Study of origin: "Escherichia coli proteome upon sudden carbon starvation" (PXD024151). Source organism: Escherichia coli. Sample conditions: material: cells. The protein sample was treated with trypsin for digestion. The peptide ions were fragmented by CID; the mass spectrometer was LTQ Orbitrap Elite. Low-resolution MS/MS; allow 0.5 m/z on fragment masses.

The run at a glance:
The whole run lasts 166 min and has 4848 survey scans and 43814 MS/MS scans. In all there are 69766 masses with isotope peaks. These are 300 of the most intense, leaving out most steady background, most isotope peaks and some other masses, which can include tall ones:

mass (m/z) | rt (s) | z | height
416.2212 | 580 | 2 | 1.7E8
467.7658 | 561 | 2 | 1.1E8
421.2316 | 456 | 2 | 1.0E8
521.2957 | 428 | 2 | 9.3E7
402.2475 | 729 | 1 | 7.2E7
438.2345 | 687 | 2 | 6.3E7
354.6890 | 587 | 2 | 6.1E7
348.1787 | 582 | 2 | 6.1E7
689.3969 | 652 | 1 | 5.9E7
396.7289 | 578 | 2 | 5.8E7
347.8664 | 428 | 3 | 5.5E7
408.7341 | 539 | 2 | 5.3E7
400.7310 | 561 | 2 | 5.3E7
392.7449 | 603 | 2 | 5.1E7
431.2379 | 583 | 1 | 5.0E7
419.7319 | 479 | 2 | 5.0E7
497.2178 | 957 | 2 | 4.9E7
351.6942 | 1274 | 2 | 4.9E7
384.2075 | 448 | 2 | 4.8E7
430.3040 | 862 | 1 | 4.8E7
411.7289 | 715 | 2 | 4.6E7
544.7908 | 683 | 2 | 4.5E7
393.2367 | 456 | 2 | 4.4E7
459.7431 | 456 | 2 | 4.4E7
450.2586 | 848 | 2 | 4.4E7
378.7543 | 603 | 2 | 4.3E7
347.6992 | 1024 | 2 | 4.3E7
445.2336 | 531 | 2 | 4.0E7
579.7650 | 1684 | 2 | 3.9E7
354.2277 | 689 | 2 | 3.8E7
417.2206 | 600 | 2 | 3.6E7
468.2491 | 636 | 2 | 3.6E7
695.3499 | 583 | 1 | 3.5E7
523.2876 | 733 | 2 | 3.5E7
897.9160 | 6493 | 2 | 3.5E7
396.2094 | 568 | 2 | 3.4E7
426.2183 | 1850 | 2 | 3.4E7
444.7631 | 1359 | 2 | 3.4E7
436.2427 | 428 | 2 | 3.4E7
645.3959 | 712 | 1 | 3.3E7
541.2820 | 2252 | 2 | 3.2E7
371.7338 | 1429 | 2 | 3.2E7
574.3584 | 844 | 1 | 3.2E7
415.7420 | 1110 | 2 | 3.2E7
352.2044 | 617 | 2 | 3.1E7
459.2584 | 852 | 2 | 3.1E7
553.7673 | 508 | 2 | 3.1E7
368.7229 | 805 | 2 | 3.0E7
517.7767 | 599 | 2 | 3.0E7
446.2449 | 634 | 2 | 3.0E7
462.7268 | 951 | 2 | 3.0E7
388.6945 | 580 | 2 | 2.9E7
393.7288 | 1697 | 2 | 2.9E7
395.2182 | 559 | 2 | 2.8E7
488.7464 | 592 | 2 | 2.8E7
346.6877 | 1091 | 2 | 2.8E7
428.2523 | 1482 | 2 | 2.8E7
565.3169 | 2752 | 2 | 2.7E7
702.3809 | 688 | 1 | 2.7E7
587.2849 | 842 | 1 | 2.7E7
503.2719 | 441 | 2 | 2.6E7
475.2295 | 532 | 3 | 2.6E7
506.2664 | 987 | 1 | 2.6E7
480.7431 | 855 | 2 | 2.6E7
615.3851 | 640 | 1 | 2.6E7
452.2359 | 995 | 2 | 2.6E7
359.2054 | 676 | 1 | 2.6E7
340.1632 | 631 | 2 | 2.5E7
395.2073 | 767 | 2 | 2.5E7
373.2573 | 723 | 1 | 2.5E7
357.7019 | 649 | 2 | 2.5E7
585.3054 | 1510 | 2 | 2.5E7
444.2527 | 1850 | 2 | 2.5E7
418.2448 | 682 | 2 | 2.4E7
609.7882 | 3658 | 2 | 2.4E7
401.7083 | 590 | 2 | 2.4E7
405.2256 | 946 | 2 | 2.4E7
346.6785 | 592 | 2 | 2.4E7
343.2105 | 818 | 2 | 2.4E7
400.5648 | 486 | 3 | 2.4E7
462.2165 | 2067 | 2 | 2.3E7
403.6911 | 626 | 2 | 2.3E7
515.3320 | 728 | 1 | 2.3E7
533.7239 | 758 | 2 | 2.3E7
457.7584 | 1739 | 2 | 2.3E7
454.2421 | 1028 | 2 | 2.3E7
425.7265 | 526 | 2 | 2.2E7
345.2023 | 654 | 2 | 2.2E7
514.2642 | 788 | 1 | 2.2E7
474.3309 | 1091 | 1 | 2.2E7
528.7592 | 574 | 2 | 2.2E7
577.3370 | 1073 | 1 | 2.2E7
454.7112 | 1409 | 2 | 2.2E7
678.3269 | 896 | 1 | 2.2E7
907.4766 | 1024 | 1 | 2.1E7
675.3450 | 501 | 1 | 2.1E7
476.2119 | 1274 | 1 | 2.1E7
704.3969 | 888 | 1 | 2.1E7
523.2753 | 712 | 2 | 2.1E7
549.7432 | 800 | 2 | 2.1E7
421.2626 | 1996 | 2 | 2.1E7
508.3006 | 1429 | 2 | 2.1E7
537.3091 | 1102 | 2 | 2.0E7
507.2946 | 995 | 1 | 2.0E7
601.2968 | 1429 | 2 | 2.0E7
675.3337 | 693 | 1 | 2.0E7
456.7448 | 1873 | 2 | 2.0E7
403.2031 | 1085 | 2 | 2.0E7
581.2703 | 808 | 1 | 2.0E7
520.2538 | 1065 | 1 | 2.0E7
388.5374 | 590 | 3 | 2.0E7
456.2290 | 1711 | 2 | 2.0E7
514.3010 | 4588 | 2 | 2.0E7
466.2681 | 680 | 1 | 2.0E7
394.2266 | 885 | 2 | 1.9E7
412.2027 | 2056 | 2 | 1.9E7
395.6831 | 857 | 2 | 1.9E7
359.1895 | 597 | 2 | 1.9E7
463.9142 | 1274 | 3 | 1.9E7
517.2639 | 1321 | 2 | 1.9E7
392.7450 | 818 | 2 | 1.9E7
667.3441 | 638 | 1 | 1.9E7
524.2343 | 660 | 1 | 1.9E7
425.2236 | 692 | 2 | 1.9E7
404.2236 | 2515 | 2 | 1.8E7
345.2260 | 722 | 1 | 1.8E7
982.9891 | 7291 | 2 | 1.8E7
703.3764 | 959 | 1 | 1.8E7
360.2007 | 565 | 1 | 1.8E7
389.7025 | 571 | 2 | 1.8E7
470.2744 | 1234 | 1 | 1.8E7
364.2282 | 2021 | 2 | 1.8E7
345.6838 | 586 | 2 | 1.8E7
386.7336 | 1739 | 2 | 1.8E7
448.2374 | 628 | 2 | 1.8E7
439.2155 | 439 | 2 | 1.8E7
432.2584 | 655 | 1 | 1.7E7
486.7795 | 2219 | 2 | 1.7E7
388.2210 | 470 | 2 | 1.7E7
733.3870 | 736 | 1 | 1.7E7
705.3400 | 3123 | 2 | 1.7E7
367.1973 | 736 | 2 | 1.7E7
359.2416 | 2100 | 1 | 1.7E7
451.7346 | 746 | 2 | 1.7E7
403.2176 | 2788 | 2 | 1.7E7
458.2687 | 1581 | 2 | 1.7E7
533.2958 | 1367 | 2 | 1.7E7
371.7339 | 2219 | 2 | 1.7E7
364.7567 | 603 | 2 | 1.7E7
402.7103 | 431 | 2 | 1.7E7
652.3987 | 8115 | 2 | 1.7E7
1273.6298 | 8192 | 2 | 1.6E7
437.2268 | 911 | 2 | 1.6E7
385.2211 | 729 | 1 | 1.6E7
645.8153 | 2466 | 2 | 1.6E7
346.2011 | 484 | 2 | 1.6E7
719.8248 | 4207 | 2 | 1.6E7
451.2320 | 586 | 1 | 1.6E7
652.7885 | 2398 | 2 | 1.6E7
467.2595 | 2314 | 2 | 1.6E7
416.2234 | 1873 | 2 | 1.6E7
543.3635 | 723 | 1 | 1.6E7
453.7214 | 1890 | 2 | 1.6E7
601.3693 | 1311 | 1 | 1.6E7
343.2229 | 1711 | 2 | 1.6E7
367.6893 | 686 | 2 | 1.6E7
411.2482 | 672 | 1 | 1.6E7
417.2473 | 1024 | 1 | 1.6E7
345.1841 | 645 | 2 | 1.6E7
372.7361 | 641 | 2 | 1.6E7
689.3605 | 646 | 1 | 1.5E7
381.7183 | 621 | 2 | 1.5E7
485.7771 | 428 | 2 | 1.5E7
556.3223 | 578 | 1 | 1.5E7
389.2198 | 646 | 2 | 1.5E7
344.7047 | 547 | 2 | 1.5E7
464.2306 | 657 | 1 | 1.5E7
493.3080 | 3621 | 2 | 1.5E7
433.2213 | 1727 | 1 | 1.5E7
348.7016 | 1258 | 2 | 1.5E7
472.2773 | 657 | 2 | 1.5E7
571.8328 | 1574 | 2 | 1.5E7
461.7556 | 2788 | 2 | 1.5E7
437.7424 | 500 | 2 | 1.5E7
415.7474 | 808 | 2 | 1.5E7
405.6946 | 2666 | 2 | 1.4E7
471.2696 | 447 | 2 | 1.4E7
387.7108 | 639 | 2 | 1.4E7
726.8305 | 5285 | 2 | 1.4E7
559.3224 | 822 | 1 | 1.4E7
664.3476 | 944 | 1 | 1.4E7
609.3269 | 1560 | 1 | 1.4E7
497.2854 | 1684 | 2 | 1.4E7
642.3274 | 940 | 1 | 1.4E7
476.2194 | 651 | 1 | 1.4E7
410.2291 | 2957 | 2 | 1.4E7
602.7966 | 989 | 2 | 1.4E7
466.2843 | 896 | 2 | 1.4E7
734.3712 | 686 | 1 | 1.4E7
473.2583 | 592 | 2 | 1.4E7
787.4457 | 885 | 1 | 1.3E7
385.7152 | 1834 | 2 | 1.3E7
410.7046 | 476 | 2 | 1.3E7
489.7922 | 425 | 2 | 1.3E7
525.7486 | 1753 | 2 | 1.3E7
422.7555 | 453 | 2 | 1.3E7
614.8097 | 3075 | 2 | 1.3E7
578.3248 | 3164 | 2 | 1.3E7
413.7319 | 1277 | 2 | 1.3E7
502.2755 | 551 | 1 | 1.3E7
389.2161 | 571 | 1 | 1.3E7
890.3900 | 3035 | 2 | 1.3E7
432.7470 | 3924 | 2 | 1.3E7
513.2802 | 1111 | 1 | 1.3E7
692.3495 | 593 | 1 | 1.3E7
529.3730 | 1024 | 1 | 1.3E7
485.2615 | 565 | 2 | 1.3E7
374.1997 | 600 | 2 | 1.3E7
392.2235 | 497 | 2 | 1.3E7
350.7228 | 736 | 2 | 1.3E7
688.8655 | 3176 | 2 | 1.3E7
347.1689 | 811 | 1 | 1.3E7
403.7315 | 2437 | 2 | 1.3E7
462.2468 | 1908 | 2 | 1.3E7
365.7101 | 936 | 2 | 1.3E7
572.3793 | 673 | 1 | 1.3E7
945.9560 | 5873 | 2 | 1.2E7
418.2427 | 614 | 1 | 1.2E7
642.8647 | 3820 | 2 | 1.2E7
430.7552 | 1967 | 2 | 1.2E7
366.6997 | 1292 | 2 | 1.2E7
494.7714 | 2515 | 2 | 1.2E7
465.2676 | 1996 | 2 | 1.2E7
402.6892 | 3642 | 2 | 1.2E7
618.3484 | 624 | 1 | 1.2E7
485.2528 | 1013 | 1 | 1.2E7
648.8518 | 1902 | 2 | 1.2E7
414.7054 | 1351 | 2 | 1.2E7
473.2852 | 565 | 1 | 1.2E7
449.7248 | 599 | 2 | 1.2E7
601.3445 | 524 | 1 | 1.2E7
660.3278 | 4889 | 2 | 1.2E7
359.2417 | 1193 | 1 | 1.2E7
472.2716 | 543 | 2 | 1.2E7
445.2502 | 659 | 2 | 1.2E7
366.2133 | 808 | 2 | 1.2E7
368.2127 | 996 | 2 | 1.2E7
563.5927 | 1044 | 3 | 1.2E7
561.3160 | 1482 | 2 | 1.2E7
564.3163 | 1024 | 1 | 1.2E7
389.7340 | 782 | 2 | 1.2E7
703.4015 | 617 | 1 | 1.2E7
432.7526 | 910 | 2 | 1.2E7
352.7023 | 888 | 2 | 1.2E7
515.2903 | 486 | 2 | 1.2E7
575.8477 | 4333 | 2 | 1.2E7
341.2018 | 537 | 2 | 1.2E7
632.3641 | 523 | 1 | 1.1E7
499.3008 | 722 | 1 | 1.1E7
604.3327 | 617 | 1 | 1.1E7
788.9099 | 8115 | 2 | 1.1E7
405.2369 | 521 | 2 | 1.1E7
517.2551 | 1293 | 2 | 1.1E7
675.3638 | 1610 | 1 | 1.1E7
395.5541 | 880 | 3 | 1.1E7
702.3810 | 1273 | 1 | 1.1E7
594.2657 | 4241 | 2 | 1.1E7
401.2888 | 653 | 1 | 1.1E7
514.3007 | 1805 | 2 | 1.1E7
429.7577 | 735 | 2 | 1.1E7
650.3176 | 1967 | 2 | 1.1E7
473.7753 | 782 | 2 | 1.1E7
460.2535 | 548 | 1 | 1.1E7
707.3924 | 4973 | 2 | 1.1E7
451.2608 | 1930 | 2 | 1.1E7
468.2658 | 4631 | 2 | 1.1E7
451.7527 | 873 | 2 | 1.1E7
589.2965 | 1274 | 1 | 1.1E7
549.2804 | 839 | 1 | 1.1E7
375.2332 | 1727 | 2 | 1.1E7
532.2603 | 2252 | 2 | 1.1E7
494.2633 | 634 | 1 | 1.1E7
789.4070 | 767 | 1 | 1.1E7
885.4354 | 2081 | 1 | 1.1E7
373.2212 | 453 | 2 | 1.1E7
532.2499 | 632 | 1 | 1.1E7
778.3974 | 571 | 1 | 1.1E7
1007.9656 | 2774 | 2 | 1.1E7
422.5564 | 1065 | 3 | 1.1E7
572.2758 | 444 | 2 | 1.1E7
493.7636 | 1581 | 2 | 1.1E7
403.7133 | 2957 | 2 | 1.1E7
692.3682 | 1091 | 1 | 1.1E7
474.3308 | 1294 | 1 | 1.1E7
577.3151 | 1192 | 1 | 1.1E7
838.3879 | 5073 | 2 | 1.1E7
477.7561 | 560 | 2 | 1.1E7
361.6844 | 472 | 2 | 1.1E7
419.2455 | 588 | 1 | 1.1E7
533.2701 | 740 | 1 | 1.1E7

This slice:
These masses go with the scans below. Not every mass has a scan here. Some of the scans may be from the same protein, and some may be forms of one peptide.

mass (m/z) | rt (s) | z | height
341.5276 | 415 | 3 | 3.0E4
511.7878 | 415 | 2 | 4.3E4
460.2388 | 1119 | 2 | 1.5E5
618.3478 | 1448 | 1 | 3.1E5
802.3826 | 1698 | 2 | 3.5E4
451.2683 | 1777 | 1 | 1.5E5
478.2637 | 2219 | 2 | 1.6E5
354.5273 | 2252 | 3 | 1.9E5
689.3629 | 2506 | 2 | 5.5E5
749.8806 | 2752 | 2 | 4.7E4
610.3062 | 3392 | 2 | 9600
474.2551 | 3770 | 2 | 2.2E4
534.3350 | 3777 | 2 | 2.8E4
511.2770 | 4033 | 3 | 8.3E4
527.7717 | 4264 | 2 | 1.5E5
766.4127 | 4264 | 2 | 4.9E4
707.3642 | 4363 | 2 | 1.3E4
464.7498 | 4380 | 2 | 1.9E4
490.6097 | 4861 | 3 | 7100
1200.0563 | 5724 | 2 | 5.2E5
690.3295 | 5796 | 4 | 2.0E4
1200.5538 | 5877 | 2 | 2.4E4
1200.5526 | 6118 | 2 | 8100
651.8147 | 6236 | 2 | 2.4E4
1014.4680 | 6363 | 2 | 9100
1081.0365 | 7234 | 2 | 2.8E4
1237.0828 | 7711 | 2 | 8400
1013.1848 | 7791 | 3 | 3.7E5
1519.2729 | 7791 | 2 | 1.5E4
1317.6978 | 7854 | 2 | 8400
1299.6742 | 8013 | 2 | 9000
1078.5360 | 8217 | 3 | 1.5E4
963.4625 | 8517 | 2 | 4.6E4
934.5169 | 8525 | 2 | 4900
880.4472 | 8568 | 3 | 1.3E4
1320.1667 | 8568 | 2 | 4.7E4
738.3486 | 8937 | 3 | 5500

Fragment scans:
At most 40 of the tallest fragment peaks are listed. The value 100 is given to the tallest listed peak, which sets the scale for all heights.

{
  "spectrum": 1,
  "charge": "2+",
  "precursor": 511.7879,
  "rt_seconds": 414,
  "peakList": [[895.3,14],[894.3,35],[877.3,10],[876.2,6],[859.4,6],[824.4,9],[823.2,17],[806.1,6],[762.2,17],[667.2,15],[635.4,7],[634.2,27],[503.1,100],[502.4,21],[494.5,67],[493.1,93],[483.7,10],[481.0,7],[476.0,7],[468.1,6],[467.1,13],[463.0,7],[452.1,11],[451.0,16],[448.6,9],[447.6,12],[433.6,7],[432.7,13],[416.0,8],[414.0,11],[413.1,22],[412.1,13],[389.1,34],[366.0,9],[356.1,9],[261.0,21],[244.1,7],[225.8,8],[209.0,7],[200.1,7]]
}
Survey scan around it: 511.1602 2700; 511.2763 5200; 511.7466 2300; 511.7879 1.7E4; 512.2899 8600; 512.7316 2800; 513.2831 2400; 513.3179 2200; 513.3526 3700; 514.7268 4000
Proposed peptides:
* KAGVYDKNK, 0.99
Peaks accounted for:
mz,ion
200.1,b2
261.0,y2
356.1,b4
389.1,y3
412.1,y7^2
447.6,y8^2
503.1,precursor-H2O^2
634.2,b6
667.2,y5
762.2,b7
823.2,y7
824.4,y7 iso1
859.4,b8-NH3
877.3,y8-NH3
894.3,y8
895.3,y8 iso1

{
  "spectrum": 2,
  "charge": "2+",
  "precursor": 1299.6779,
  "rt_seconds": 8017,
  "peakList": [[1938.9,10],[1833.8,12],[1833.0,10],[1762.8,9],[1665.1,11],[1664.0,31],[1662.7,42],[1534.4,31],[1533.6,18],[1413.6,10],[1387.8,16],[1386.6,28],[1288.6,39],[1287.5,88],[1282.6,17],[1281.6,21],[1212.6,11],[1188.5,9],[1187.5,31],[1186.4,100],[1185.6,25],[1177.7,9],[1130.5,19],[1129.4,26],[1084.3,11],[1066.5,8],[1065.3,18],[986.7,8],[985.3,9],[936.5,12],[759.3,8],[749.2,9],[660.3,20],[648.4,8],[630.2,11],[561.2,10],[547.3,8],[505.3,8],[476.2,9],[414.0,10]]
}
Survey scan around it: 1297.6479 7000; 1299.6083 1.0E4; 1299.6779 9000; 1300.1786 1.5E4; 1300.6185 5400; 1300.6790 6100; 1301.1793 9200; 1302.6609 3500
Proposed peptides:
* LNPGQQQAVEFVTGPC(cam)LVLAGAGSGK, 0.90
Peaks accounted for:
mz,ion
476.2,y6
547.3,y7
660.3,y8
749.2,b7-NH3
759.3,y9
936.5,b9
1065.3,b10
1066.5,b10 iso1
1129.4,y12
1130.5,y12 iso1
1186.4,y13
1187.5,y13 iso1
1287.5,y14
1288.6,y14 iso1
1386.6,y15
1533.6,y16
1662.7,y17
1833.0,y19
1833.8,y19 iso1
1938.9,b18

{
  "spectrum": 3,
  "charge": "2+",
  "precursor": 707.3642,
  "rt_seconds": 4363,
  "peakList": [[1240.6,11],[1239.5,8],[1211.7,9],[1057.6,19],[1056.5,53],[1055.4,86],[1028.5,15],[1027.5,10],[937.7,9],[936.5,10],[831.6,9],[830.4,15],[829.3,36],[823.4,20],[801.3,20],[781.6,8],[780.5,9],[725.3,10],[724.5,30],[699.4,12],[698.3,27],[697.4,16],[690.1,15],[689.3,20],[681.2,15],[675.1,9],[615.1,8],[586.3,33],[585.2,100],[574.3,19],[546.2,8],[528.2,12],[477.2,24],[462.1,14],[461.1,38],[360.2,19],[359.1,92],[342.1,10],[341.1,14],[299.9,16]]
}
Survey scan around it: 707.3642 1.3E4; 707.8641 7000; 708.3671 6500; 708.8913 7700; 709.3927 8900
Proposed peptides:
* (pyro)-QYGELVRPEPSR, 0.90
Peaks accounted for:
mz,ion
341.1,y3-H2O
359.1,y3
360.2,y3 iso1
461.1,b4
462.1,b4 iso1
477.2,y8^2
528.2,b9^2
546.2,a5
585.2,y5
586.3,y5 iso1
698.3,precursor-H2O^2
801.3,a7
823.4,y7-NH3
829.3,b7
830.4,b7 iso1
936.5,y8-NH3
1027.5,a9
1055.4,b9
1056.5,b9 iso1
1239.5,b11

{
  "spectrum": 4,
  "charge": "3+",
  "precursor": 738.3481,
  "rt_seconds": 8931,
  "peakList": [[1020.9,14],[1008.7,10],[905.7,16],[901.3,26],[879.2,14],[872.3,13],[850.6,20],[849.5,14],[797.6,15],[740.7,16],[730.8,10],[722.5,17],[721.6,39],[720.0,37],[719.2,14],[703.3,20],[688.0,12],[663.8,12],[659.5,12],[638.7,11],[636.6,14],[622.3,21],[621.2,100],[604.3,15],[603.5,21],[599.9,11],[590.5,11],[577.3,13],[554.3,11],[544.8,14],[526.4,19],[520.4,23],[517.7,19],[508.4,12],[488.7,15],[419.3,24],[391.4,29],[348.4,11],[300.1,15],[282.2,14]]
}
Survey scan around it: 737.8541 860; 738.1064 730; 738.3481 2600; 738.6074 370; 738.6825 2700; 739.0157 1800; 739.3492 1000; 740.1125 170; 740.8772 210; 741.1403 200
Proposed peptides:
* DSPILILDEATSALDTESER with a potassium ion in place of a proton (+37.956 Da) (unlocalised), 0.90
Peaks accounted for:
mz,ion
282.2,b3-H2O
300.1,b3
391.4,y3
508.4,b5-H2O
520.4,y4
526.4,b5
590.5,y11^2
604.3,b11^2 or y5-NH3
621.2,y5
622.3,y5 iso1
849.5,y7
901.3,y16^2
905.7,b8

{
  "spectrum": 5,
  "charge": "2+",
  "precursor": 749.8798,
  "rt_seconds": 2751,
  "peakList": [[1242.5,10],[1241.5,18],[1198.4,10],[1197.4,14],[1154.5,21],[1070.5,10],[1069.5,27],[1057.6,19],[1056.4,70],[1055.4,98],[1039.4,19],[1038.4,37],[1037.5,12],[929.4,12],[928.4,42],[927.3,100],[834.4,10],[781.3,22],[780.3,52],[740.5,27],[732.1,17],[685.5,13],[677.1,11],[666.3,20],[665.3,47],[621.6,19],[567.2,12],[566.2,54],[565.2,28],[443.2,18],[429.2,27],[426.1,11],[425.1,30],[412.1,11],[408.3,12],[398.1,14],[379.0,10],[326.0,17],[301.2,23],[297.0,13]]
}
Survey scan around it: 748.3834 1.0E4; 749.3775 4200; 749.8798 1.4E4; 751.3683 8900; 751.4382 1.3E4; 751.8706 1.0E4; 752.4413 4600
Proposed peptides: unidentified

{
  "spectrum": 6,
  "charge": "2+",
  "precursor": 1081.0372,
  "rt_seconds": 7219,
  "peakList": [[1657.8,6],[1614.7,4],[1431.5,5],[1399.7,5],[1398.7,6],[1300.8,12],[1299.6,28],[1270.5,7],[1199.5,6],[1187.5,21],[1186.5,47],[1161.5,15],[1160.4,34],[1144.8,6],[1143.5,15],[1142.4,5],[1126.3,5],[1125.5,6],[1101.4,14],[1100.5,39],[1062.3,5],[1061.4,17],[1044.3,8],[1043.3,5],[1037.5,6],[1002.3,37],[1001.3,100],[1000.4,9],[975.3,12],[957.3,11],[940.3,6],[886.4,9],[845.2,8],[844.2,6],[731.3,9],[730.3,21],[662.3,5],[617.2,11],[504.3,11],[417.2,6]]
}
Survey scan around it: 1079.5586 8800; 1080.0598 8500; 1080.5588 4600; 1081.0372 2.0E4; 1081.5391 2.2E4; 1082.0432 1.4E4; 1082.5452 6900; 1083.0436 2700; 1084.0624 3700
Proposed peptides:
* M(ox)DNGLDTVIGENGVLLSGGQR, 0.99
Peaks accounted for:
mz,ion
417.2,y4
504.3,y5
617.2,y6
662.3,b6
730.3,y7
731.3,y7 iso1
844.2,b8-H2O
845.2,b8-NH3
886.4,y9
957.3,b9-H2O
975.3,b9
1000.4,y10
1143.5,b11-H2O
1186.5,y12
1187.5,y12 iso1
1299.6,y13
1300.8,y13 iso1
1398.7,y14
1399.7,y14 iso1
1431.5,b14
1614.7,y16
1657.8,b16

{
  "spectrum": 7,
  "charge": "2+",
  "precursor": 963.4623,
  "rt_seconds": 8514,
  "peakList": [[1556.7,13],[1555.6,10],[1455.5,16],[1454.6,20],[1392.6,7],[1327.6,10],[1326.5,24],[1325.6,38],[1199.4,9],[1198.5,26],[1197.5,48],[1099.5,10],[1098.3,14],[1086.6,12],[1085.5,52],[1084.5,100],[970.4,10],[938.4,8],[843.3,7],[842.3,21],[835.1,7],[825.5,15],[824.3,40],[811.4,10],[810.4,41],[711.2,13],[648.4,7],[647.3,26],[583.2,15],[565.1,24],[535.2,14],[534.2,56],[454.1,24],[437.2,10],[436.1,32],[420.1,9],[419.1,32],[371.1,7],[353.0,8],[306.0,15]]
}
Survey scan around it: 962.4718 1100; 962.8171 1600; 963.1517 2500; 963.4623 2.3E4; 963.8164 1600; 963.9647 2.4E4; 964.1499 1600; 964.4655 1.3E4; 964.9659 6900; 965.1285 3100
Proposed peptides:
* EQLTEQLNC(cam)YLDLMR, 0.99
Peaks accounted for:
mz,ion
306.0,y2
353.0,b3-H2O
371.1,b3
419.1,y3
420.1,y3 iso1
454.1,b4-H2O
534.2,y4
535.2,y4 iso1
583.2,b5-H2O
647.3,y5
648.4,y5 iso1
711.2,b6-H2O
810.4,y6
811.4,y6 iso1
824.3,b7-H2O
825.5,b7-H2O iso1
835.1,y13^2
842.3,b7
843.3,b7 iso1
938.4,b8-H2O
970.4,y7
1084.5,y8
1085.5,y8 iso1
1098.3,b9-H2O
1099.5,b9-H2O iso1
1197.5,y9
1198.5,y9 iso1
1325.6,y10
1326.5,y10 iso1
1392.6,b11
1454.6,y11
1455.5,y11 iso1
1555.6,y12

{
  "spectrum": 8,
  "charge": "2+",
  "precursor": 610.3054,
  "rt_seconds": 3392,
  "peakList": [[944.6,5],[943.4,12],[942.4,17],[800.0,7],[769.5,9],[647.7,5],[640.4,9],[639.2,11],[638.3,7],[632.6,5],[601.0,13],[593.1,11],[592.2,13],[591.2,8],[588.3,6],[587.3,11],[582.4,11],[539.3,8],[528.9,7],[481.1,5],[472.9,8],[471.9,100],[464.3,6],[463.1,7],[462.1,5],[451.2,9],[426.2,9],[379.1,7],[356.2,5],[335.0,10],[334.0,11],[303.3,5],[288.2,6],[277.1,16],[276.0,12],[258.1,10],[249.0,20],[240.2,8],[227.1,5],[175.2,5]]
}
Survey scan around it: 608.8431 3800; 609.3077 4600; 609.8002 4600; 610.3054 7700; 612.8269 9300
Proposed peptides:
* (pyro)-QRQNAGMYLR, 0.85
Peaks accounted for:
mz,ion
175.2,y1
240.2,a2
288.2,y2
379.1,b3-NH3
451.2,y3
582.4,y4
638.3,b6
639.2,y5
769.5,b7

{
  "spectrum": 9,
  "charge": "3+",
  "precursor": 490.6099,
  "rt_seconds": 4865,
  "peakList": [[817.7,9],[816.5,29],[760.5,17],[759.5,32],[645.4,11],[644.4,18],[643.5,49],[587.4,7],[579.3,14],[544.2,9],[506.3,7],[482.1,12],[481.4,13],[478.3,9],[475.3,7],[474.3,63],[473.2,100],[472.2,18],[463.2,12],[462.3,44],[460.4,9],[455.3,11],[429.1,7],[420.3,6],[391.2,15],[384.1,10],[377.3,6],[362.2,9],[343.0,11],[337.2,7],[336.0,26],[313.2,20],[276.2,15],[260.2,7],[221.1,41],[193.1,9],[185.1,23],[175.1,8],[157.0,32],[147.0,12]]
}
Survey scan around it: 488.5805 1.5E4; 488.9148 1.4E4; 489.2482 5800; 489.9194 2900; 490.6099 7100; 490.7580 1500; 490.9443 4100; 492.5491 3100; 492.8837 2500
Proposed peptides:
* AIQAALDELQKNR, 0.90
Peaks accounted for:
mz,ion
157.0,a2 or y1-H2O
175.1,y1
185.1,b2
313.2,b3
384.1,b4
455.3,b5
544.2,y9^2
579.3,y10^2
643.5,y11^2

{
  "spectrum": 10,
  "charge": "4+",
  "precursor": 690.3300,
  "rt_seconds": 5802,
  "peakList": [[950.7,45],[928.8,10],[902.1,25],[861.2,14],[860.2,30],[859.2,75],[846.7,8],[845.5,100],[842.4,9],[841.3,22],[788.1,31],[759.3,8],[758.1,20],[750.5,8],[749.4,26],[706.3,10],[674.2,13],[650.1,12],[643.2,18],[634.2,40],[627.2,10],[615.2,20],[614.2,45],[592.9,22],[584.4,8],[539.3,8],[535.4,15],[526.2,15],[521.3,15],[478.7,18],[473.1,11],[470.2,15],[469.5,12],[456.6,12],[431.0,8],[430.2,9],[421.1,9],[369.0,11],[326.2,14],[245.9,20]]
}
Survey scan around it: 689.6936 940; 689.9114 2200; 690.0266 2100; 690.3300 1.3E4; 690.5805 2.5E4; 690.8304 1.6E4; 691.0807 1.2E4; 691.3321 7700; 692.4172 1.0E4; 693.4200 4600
Proposed peptides:
* MAM(ox)HGVDTPIDYLNSHGTSTPVGDVK, 0.50
* M(ox)AMHGVDTPIDYLNSHGTSTPVGDVK, 0.40
Peaks accounted for (top candidate):
mz,ion
430.2,b8^2
478.7,b9^2
535.4,b10^2
592.9,b11^2 or y12^2
614.2,y6
634.2,y18^3
643.2,b6
674.2,b12^2
706.3,y14^2
758.1,b7
759.3,b7 iso1
788.1,y15^2 or b14^2
841.3,b8-H2O
842.4,b8-H2O iso1
845.5,y16^2
859.2,b8
860.2,b8 iso1
902.1,y17^2
928.8,b17^2
950.7,y18^2

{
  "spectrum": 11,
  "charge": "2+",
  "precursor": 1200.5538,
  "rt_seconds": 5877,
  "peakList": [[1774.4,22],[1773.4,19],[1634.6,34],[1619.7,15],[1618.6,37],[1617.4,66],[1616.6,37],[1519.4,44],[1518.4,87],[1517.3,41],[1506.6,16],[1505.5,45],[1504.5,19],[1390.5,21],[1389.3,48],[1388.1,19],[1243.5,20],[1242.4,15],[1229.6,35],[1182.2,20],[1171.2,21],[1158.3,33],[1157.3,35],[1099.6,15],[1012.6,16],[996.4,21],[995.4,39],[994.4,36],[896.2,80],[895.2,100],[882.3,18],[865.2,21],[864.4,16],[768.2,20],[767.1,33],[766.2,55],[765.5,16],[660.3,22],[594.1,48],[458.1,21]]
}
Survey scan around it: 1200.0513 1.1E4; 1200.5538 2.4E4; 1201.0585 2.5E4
Proposed peptides: not identified

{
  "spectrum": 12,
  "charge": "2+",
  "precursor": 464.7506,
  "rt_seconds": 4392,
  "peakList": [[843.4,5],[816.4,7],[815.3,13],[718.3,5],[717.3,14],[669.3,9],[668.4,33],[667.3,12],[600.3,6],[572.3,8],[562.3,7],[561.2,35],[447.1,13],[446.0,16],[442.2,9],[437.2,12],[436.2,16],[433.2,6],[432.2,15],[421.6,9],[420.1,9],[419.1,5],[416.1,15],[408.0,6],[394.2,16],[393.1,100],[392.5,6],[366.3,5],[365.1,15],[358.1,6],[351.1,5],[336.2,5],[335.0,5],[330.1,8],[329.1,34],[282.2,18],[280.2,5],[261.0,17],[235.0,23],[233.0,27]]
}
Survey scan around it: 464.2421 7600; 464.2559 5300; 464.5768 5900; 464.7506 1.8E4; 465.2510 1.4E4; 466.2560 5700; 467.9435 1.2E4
Proposed peptides:
* LFN(-nh3)ELGPR, 0.70
Peaks accounted for:
mz,ion
233.0,a2
261.0,b2
329.1,y3
358.1,b3
442.2,y4
572.3,a5
600.3,b5
668.4,y6
669.3,y6 iso1
815.3,y7
816.4,y7 iso1

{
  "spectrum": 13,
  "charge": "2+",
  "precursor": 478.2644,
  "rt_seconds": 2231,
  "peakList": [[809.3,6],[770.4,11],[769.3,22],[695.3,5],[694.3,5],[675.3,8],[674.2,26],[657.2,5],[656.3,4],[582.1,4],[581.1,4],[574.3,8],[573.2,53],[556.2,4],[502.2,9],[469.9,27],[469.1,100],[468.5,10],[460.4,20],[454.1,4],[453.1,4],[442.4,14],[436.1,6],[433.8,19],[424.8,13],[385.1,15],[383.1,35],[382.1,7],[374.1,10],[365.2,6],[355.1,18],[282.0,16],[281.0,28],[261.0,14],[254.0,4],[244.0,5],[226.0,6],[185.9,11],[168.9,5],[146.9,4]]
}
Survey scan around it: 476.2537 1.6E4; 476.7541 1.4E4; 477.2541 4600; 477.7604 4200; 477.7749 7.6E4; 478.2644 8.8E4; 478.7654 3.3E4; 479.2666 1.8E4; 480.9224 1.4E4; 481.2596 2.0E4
Proposed peptides:
* AN(-nh3)LTAQINK, 0.65
Peaks accounted for:
mz,ion
146.9,y1
168.9,b2
244.0,y2-NH3
254.0,a3
261.0,y2
282.0,b3
355.1,a4
365.2,b4-H2O
374.1,y3
383.1,b4
385.1,y7-H2O^2
433.8,y8-H2O^2
436.1,b5-H2O
454.1,b5
469.1,precursor-H2O^2
502.2,y4
556.2,y5-NH3
573.2,y5
574.3,y5 iso1
582.1,b6
656.3,y6-H2O
657.2,y6-NH3
674.2,y6
675.3,y6 iso1
695.3,b7
769.3,y7-H2O
809.3,b8

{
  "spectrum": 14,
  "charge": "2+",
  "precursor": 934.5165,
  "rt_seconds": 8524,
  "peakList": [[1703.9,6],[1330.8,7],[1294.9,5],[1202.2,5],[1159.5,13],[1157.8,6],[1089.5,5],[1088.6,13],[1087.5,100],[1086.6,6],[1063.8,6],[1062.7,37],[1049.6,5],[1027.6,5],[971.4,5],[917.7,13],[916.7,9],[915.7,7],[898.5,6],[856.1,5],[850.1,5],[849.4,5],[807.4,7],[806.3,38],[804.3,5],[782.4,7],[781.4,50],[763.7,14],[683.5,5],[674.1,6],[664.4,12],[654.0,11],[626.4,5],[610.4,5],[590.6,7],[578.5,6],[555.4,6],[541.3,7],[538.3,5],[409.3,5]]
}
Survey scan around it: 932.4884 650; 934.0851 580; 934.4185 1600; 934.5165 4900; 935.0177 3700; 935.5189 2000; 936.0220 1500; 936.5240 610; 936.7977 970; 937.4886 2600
Proposed peptides:
* TLPEIGAVPAIPQQSSLF, 0.60
Peaks accounted for:
mz,ion
664.4,b7-H2O
763.7,b8-H2O
781.4,b8
782.4,b8 iso1
806.3,y7
807.4,y7 iso1
1062.7,b11
1063.8,b11 iso1
1087.5,y10
1088.6,y10 iso1
1159.5,b12

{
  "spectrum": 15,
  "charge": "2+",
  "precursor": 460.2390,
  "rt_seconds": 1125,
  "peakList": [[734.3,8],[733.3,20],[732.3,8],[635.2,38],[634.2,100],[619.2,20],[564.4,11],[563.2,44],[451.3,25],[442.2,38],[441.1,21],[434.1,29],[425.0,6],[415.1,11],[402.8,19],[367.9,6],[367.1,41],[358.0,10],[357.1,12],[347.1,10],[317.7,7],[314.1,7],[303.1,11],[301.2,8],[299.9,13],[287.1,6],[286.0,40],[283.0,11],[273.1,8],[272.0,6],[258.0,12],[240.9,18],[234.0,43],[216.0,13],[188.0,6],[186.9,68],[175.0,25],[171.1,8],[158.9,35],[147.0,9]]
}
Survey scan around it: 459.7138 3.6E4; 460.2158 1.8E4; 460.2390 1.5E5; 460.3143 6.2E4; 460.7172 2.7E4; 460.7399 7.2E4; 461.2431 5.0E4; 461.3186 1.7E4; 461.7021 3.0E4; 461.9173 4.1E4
Proposed peptides:
* DAVAEMKR, 0.99
Peaks accounted for:
mz,ion
158.9,a2
175.0,y1
186.9,b2
258.0,a3
273.1,y4-H2O^2
286.0,b3
303.1,y2
317.7,y5^2
357.1,b4
367.1,y6^2
402.8,y7^2
434.1,y3
451.3,precursor-H2O^2
563.2,y4
634.2,y5
635.2,y5 iso1
733.3,y6
734.3,y6 iso1

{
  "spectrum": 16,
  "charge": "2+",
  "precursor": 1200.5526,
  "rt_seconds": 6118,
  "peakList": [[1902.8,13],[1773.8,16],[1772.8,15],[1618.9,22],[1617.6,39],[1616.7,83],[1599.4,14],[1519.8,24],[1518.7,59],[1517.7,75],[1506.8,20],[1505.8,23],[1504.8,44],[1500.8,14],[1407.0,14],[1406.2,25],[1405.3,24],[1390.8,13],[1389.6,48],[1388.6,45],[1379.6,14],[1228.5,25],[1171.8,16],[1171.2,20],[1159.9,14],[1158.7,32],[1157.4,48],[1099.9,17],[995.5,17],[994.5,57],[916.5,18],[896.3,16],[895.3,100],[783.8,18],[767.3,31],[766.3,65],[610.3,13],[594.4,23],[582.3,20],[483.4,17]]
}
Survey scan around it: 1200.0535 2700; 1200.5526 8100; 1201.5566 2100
Proposed peptides:
* ALQGEQGVVEC(cam)AYVEGDGQYAR as its M+1 isotope, 0.35
* ALQGEQ(deam)GVVEC(cam)AYVEGDGQYAR, 0.25
* ALQ(deam)GEQGVVEC(cam)AYVEGDGQYAR, 0.25
Peaks accounted for (top candidate):
mz,ion
594.4,y5
610.3,b6-NH3
766.3,y7
767.3,y7 iso1
895.3,y8
896.3,y8 iso1
994.5,y9
995.5,y9 iso1
1157.4,y10
1228.5,y11
1388.6,y12
1389.6,y12 iso1
1504.8,b14
1505.8,b14 iso1
1517.7,y13
1518.7,y13 iso1
1616.7,y14
1617.6,y14 iso1
1772.8,y16
1773.8,y16 iso1

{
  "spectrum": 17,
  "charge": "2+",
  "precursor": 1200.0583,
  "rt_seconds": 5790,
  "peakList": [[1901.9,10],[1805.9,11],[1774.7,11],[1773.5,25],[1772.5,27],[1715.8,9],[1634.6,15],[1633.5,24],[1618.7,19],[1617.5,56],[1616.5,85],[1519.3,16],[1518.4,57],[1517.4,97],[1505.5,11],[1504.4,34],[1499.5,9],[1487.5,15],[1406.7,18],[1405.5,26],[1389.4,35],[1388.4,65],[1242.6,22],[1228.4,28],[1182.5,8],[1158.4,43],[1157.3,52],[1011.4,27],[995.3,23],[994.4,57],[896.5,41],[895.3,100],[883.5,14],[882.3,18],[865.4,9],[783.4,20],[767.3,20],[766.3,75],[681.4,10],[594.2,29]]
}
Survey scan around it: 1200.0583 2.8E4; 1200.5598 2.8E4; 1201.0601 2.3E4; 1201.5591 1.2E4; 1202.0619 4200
Proposed peptides:
* ALQGEQGVVEC(cam)AYVEGDGQYAR, 0.99
Peaks accounted for:
mz,ion
594.2,y5
766.3,y7
767.3,y7 iso1
783.4,b8
865.4,b9-NH3
882.3,b9
895.3,y8
896.5,y8 iso1
994.4,y9
995.3,y9 iso1
1011.4,b10
1157.3,y10
1158.4,y10 iso1
1228.4,y11
1242.6,b12
1388.4,y12
1389.4,y12 iso1
1405.5,b13
1406.7,b13 iso1
1487.5,b14-NH3
1499.5,y13-H2O
1504.4,b14
1505.5,b14 iso1
1517.4,y13
1518.4,y13 iso1
1616.5,y14
1617.5,y14 iso1
1633.5,b15
1634.6,b15 iso1
1715.8,y15
1772.5,y16
1773.5,y16 iso1
1805.9,b17

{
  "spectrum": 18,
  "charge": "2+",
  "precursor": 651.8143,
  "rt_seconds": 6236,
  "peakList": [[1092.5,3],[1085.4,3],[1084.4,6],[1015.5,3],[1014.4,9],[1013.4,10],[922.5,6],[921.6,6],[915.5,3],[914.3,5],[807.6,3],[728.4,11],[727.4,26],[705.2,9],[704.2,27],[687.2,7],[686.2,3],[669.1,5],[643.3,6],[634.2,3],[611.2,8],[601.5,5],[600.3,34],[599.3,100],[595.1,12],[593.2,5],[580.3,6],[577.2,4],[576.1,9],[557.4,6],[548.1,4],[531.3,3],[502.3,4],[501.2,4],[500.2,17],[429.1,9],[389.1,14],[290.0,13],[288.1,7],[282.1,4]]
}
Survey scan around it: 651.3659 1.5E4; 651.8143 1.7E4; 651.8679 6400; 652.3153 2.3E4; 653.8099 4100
Proposed peptides:
* AFN(-nh3)EMQPIVDR, 0.70
Peaks accounted for:
mz,ion
288.1,a3
290.0,y2
389.1,y3
548.1,a5
576.1,b5
577.2,b5 iso1
599.3,y5
600.3,y5 iso1
686.2,b6-H2O
687.2,b6-NH3
704.2,b6
705.2,b6 iso1
727.4,y6
728.4,y6 iso1
914.3,b8
1013.4,b9
1084.4,y9
1085.4,y9 iso1

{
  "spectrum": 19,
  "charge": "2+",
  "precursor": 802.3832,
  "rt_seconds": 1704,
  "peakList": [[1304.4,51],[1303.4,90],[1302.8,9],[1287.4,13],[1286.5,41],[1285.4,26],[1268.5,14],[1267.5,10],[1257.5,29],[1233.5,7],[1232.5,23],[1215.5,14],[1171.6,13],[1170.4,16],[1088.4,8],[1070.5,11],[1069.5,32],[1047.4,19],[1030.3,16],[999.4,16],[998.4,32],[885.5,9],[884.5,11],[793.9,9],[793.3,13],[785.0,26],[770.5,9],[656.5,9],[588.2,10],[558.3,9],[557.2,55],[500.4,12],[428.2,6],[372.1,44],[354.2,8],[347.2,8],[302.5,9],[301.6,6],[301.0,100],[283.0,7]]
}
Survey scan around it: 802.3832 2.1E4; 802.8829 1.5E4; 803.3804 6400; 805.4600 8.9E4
Proposed peptides:
* SGAMSTANNNVGGAAPGK, 0.99
Peaks accounted for:
mz,ion
283.0,y3-H2O
301.0,y3
347.2,b4
354.2,y4-H2O
372.1,y4
557.2,y7
558.3,y7 iso1
588.2,b7-H2O
656.5,y8
770.5,y9
793.3,precursor-H2O^2
884.5,y10
998.4,y11
999.4,y11 iso1
1030.3,b11-NH3
1047.4,b11
1069.5,y12
1070.5,y12 iso1
1170.4,y13
1232.5,b14
1233.5,b14 iso1
1257.5,y14
1285.4,b15-H2O
1286.5,b15-NH3
1287.4,b15-NH3 iso1
1303.4,b15
1304.4,b15 iso1

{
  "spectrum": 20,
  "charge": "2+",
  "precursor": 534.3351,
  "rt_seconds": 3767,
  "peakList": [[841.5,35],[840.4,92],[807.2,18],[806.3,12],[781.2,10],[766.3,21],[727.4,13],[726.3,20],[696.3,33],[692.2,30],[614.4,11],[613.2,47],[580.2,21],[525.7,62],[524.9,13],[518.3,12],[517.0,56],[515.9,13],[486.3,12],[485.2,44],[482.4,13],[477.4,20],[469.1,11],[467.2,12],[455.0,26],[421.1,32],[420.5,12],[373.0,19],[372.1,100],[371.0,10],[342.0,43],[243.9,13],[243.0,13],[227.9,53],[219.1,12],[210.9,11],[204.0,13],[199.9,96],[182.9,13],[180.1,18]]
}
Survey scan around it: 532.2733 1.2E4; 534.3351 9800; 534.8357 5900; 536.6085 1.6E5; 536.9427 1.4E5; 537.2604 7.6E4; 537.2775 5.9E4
Proposed peptides:
* NINLKIPAGK, 0.99
Peaks accounted for:
mz,ion
199.9,a2
204.0,y2
210.9,b2-NH3
227.9,b2
243.0,y5^2
342.0,b3
372.1,y4
373.0,y4 iso1
421.1,y8^2
455.0,b4
477.4,y9^2
485.2,y5
486.3,y5 iso1
525.7,precursor-H2O^2
613.2,y6
614.4,y6 iso1
696.3,b6
726.3,y7
840.4,y8
841.5,y8 iso1

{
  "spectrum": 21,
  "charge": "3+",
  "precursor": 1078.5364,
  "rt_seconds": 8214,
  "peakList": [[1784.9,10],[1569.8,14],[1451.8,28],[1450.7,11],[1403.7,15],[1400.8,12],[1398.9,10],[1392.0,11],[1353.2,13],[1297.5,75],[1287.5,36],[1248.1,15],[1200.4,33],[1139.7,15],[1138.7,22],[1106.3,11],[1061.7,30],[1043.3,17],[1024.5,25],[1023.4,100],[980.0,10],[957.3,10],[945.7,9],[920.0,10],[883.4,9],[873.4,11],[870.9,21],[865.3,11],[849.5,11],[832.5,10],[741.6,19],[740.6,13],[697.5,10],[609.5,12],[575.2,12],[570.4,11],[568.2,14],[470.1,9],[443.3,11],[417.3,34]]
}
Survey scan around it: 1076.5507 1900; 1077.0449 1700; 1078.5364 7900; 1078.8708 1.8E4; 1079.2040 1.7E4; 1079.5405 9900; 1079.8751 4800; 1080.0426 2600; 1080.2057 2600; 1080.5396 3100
Proposed peptides: none found

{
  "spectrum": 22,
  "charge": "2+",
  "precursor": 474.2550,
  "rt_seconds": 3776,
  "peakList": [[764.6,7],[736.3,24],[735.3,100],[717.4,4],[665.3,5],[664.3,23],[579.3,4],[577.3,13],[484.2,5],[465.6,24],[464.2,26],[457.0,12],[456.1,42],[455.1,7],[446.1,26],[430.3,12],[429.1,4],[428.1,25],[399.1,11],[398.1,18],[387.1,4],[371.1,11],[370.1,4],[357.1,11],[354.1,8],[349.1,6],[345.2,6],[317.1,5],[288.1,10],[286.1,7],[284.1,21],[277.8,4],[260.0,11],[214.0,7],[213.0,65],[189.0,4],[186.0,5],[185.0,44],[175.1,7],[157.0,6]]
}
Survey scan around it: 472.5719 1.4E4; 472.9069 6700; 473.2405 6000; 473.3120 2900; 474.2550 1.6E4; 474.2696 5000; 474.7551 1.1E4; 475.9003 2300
Proposed peptides:
* VLASLDACR, 0.99
Peaks accounted for:
mz,ion
157.0,y1-H2O
175.1,y1
185.0,a2
213.0,b2
260.0,y2-H2O
284.1,b3
349.1,y3
371.1,b4
446.1,y4-H2O
464.2,y4
484.2,b5
577.3,y5
664.3,y6
665.3,y6 iso1
717.4,y7-H2O
735.3,y7
736.3,y7 iso1

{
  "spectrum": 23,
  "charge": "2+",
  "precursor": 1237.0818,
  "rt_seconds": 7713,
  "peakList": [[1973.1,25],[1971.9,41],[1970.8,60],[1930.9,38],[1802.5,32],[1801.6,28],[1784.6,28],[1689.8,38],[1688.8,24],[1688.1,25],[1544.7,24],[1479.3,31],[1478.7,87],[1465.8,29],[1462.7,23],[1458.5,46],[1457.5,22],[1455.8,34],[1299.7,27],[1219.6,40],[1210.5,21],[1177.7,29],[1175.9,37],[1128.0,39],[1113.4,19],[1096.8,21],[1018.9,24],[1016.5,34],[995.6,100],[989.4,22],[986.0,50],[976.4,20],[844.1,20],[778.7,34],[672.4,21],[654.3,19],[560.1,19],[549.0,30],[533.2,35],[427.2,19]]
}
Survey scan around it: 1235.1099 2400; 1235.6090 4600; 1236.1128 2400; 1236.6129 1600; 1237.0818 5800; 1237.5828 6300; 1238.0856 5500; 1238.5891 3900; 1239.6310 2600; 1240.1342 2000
Proposed peptides:
* SIGNMPPANQDHDTPLLQQYFS, 0.60
Peaks accounted for:
mz,ion
654.3,y5-H2O
672.4,y5
986.0,y17^2
995.6,y8
1096.8,y9
1478.7,b14
1688.8,b16
1784.6,b17-NH3
1801.6,b17
1802.5,b17 iso1
1970.8,y17
1971.9,y17 iso1

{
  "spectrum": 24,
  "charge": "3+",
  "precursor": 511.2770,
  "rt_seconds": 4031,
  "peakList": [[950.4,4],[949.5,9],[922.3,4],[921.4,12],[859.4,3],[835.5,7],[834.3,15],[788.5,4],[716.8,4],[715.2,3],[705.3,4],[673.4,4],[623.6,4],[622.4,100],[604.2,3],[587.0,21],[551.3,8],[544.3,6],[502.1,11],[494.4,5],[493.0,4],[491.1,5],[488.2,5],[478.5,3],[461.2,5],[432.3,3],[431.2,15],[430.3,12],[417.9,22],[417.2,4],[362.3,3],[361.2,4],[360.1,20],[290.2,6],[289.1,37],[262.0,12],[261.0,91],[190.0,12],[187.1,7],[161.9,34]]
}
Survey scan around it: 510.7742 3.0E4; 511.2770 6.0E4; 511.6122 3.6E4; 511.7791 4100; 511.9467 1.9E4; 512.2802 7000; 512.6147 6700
Proposed peptides:
* (+26)-VYAAIEAGDKAAAQK, 0.80
Peaks accounted for:
mz,ion
261.0,a2
289.1,b2
360.1,b3
361.2,b3 iso1
417.2,y4
430.3,y9^2
431.2,b4
432.3,b4 iso1
488.2,y5
544.3,b5
551.3,y11^2
587.0,y12^2
622.4,y13^2
673.4,b6
788.5,y8
859.4,y9

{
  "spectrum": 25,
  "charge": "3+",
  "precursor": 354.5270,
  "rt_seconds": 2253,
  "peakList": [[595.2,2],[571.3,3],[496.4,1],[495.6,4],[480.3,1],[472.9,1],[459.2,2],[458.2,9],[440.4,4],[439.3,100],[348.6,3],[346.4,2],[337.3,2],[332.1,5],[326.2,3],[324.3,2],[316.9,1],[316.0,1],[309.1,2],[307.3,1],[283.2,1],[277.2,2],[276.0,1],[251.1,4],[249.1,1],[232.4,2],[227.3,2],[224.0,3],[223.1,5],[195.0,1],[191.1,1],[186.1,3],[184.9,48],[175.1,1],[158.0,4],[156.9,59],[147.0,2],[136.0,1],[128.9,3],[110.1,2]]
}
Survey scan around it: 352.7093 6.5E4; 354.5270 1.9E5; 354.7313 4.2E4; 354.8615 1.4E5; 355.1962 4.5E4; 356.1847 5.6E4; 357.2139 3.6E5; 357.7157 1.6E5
Proposed peptides:
* ALFKEPNDK, 0.90
Peaks accounted for:
mz,ion
147.0,y1
156.9,a2
184.9,b2
332.1,b3
348.6,precursor-H2O^3
439.3,y7^2
458.2,b8^2
495.6,y8^2
571.3,b5-H2O

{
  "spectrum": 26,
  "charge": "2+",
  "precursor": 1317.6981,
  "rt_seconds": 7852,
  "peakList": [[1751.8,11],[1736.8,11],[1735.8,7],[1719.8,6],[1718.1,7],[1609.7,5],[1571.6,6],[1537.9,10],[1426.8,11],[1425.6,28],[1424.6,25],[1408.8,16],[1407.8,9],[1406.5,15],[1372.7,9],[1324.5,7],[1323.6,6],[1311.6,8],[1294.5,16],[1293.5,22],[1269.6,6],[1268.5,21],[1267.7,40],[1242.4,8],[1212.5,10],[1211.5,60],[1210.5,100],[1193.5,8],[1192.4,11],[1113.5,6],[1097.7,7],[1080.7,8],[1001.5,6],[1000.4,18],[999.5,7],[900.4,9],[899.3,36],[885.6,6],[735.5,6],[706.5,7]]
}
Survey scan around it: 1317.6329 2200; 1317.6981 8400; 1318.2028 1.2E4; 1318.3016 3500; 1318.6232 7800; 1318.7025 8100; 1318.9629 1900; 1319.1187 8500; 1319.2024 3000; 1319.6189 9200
Proposed peptides:
* LVIDDIDNQALITPLTPEQNQQR, 0.90
Peaks accounted for:
mz,ion
899.3,y7
900.4,y7 iso1
1000.4,y8
1001.5,y8 iso1
1113.5,y9
1192.4,b11-H2O or y10-H2O
1210.5,y10 or b11
1293.5,y11-H2O
1311.6,y11
1323.6,b12
1406.5,b13-H2O or y12-H2O
1424.6,y12 or b13
1719.8,y15-NH3
1735.8,b16
1736.8,y15

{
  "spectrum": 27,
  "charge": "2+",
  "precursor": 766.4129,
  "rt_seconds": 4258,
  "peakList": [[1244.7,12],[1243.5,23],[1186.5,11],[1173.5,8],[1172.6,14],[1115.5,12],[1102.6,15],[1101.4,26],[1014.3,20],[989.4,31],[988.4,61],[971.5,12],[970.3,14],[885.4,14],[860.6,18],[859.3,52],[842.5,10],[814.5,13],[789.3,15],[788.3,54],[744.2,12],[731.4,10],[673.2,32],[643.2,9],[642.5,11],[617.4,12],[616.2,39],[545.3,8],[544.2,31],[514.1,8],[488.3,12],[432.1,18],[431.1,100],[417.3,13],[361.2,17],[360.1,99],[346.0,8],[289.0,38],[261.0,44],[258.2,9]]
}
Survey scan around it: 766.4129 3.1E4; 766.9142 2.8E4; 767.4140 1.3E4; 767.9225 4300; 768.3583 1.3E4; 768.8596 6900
Proposed peptides:
* (+26)-VYAAIEAGDKAAAQK, 0.90
Peaks accounted for:
mz,ion
261.0,a2
289.0,b2
346.0,y3
360.1,b3
361.2,b3 iso1
417.3,y4
431.1,b4
432.1,b4 iso1
488.3,y5
544.2,b5
545.3,b5 iso1
616.2,y6
617.4,y6 iso1
673.2,b6
731.4,y7
744.2,b7
788.3,y8
789.3,y8 iso1
859.3,y9
970.3,y10-H2O
988.4,y10
989.4,y10 iso1
1101.4,y11
1102.6,y11 iso1
1115.5,b11
1172.6,y12
1173.5,y12 iso1
1186.5,b12
1243.5,y13
1244.7,y13 iso1

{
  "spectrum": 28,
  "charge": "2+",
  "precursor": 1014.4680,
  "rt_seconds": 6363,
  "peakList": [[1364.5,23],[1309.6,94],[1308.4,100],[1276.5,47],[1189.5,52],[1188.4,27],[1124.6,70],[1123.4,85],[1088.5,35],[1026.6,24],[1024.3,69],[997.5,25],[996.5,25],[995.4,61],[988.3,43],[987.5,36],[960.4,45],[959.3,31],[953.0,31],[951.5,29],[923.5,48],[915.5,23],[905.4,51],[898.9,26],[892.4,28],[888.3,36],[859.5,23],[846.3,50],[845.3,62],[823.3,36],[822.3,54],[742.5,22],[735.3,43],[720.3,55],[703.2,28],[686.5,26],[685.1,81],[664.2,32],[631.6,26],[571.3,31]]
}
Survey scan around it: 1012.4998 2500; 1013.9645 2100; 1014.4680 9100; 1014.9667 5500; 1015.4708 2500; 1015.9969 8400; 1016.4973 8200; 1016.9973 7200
Proposed peptides:
* NMQNTMGQVTTSAEQM(ox)LK, 0.90
Peaks accounted for:
mz,ion
664.2,y5
703.2,b6-NH3
720.3,b6
735.3,y6
822.3,y7
823.3,y7 iso1
888.3,b8-NH3
905.4,b8
923.5,y8
1024.3,y9
1123.4,y10
1188.4,b11-H2O
1308.4,y12
1309.6,y12 iso1
1364.5,b13

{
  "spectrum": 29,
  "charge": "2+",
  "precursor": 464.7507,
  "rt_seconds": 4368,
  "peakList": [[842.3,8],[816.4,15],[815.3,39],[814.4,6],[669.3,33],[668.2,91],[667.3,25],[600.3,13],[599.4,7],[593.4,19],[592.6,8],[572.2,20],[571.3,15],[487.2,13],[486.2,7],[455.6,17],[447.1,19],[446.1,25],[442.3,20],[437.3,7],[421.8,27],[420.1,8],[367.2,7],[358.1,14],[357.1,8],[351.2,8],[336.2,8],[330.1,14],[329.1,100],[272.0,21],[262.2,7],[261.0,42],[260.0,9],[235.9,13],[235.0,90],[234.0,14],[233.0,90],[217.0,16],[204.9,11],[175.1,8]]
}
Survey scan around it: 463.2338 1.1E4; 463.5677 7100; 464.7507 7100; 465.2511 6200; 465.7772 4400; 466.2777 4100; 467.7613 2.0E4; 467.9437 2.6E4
Proposed peptides:
* LFN(-nh3)ELGPR, 0.90
Peaks accounted for:
mz,ion
175.1,y1
233.0,a2
261.0,b2
272.0,y2
329.1,y3
358.1,b3
442.3,y4
455.6,precursor-H2O^2
487.2,b4
571.3,y5
572.2,a5
600.3,b5
668.2,y6
669.3,y6 iso1
815.3,y7
816.4,y7 iso1

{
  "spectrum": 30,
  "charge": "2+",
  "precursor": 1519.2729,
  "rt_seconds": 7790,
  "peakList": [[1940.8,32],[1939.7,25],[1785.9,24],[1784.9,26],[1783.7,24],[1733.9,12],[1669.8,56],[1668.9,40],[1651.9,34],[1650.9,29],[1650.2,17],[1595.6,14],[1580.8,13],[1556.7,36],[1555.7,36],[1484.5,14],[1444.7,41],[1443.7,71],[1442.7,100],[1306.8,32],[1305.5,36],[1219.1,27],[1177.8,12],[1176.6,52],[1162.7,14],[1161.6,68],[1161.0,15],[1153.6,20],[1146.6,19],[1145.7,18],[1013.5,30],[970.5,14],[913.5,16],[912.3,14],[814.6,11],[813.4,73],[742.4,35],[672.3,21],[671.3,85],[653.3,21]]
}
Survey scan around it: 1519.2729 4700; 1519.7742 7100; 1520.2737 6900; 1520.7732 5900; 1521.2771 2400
Proposed peptides:
* ASINTDDPGVQGVDIIHEYTVAAPAAGLSR, 0.99
Peaks accounted for:
mz,ion
653.3,y7-H2O
671.3,y7
672.3,y7 iso1
742.4,y8
813.4,y9
912.3,y10
970.5,b10 or y19^2
1013.5,y11
1161.6,y23^2
1176.6,y12
1177.8,y12 iso1
1219.1,y24^2
1305.5,y13
1442.7,y14
1443.7,y14 iso1
1555.7,y15
1556.7,y15 iso1
1595.6,b16
1650.9,y16-H2O
1668.9,y16
1783.7,y17

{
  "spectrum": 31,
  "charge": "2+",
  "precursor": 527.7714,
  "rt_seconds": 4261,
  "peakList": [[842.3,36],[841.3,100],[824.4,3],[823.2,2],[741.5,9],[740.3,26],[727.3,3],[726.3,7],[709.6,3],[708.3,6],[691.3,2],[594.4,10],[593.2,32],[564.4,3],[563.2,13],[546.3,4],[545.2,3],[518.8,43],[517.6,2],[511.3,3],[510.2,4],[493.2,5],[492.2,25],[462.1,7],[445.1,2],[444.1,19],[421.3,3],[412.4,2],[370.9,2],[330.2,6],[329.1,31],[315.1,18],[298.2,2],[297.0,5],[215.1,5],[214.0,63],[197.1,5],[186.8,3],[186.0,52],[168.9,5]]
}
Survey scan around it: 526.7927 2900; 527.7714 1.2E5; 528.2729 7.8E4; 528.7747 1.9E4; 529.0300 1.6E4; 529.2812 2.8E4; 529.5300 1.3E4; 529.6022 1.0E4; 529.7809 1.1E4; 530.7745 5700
Proposed peptides:
* NVTFTYPGR, 0.99
Peaks accounted for:
mz,ion
186.0,a2
197.1,b2-NH3
214.0,b2
315.1,b3
329.1,y3
421.3,y7^2
444.1,b4-H2O
462.1,b4
492.2,y4
493.2,y4 iso1
518.8,precursor-H2O^2
545.2,b5-H2O
563.2,b5
593.2,y5
594.4,y5 iso1
708.3,b6-H2O
726.3,b6
727.3,b6 iso1
740.3,y6
741.5,y6 iso1
841.3,y7
842.3,y7 iso1

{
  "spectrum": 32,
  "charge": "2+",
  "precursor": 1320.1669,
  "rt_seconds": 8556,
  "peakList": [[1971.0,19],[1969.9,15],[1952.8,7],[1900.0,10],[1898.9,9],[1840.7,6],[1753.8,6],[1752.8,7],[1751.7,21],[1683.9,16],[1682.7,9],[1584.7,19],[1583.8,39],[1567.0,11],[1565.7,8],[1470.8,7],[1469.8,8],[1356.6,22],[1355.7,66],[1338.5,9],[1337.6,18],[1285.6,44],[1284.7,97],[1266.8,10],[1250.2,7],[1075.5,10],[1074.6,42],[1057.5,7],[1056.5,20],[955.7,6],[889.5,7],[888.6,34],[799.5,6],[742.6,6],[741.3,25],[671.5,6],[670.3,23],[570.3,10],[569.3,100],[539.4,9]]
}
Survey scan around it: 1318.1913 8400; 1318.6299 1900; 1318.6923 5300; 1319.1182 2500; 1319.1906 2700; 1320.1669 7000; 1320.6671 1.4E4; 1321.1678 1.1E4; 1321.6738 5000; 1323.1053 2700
Proposed peptides:
* EVEQALESAVNNAPIWFATPPAER, 0.99
Peaks accounted for:
mz,ion
539.4,b5-H2O
569.3,y5
570.3,y5 iso1
670.3,y6 or b6
741.3,y7
799.5,b7
888.6,y8
889.5,y8 iso1
1056.5,b10
1074.6,y9
1075.5,y9 iso1
1284.7,y11
1285.6,y11 iso1
1337.6,b13-H2O
1338.5,b13-H2O iso1
1355.7,y12
1356.6,y12 iso1
1469.8,y13
1470.8,y13 iso1
1565.7,b15
1583.8,y14
1584.7,y14 iso1
1682.7,y15
1898.9,b17
1900.0,b17 iso1
1969.9,b18 or y18

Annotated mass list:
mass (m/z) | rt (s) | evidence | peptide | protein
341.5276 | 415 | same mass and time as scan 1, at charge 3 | KAGVYDKNK | mdh
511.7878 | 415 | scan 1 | KAGVYDKNK | mdh
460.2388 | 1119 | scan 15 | DAVAEMKR | pdxJ
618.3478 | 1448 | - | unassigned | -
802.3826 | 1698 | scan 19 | SGAMSTANNNVGGAAPGK | nfrA
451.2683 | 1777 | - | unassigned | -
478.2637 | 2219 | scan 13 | AN(-nh3)LTAQINK (uncertain) | rpsT, if the peptide is right
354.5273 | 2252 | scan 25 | ALFKEPNDK | gltI
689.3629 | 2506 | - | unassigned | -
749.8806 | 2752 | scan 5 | unassigned | -
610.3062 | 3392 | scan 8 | (pyro)-QRQNAGMYLR | trmH
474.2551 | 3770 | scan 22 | VLASLDACR | add
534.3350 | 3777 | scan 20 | NINLKIPAGK | msbA
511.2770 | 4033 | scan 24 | (+26)-VYAAIEAGDKAAAQK (uncertain) | rpsT, if the peptide is right
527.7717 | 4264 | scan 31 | NVTFTYPGR | msbA
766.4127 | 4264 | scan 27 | (+26)-VYAAIEAGDKAAAQK | rpsT
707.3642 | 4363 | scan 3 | (pyro)-QYGELVRPEPSR | rep
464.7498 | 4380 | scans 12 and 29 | LFN(-nh3)ELGPR | rplQ
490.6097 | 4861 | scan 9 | AIQAALDELQKNR | msbA
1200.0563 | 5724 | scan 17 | ALQGEQGVVEC(cam)AYVEGDGQYAR | mdh
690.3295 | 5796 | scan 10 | MAM(ox)HGVDTPIDYLNSHGTSTPVGDVK (site uncertain) | fabB
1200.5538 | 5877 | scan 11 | unassigned | -
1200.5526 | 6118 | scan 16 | ALQGEQGVVEC(cam)AYVEGDGQYAR as its M+1 isotope (modification uncertain) | mdh
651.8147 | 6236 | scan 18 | AFN(-nh3)EMQPIVDR (uncertain) | rpsT, if the peptide is right
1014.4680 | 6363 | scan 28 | NMQNTMGQVTTSAEQM(ox)LK | msbA
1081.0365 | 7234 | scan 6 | M(ox)DNGLDTVIGENGVLLSGGQR | msbA
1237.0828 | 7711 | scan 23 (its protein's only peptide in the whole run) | SIGNMPPANQDHDTPLLQQYFS (uncertain) | cyaA, if the peptide is right (rests on one peptide)
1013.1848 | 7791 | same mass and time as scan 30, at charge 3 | ASINTDDPGVQGVDIIHEYTVAAPAAGLSR | add
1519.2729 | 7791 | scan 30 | ASINTDDPGVQGVDIIHEYTVAAPAAGLSR | add
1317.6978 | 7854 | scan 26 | LVIDDIDNQALITPLTPEQNQQR | nfrA
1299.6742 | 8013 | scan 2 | LNPGQQQAVEFVTGPC(cam)LVLAGAGSGK | rep
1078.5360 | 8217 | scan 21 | unassigned | -
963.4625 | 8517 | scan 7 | EQLTEQLNC(cam)YLDLMR | plsB
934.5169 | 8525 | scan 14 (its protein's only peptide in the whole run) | TLPEIGAVPAIPQQSSLF (uncertain) | yecE, if the peptide is right (rests on one peptide)
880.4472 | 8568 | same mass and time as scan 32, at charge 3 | EVEQALESAVNNAPIWFATPPAER | putA
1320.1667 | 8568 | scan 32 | EVEQALESAVNNAPIWFATPPAER | putA
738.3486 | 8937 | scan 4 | DSPILILDEATSALDTESER with a potassium ion in place of a proton (+37.956 Da) (unlocalised) | msbA

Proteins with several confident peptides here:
- Scans 1, 16 and 17: 2 peptides of Malate dehydrogenase (mdh, P61891). These scans cover residues 134-142 and 241-262 of its 312 residues.
- Scans 2 and 3: 2 peptides of ATP-dependent DNA helicase Rep (rep, P09980). These scans cover residues 3-28 and 617-628 of its 673 residues.
- Scans 4, 6, 9, 20, 28 and 31: 6 peptides of ATP-dependent lipid A-core flippase (msbA, P60753). These scans cover residues 195-212, 346-354, 361-370, 466-486 and 498-530 of its 582 residues.
- Scans 19 and 26: 2 peptides of Bacteriophage adsorption protein A (nfrA, P31600). These scans cover residues 705-727 and 753-770 of its 990 residues.
- Scans 22 and 30: 2 peptides of Adenosine deaminase (add, P22333). These scans cover residues 69-77 and 273-302 of its 333 residues.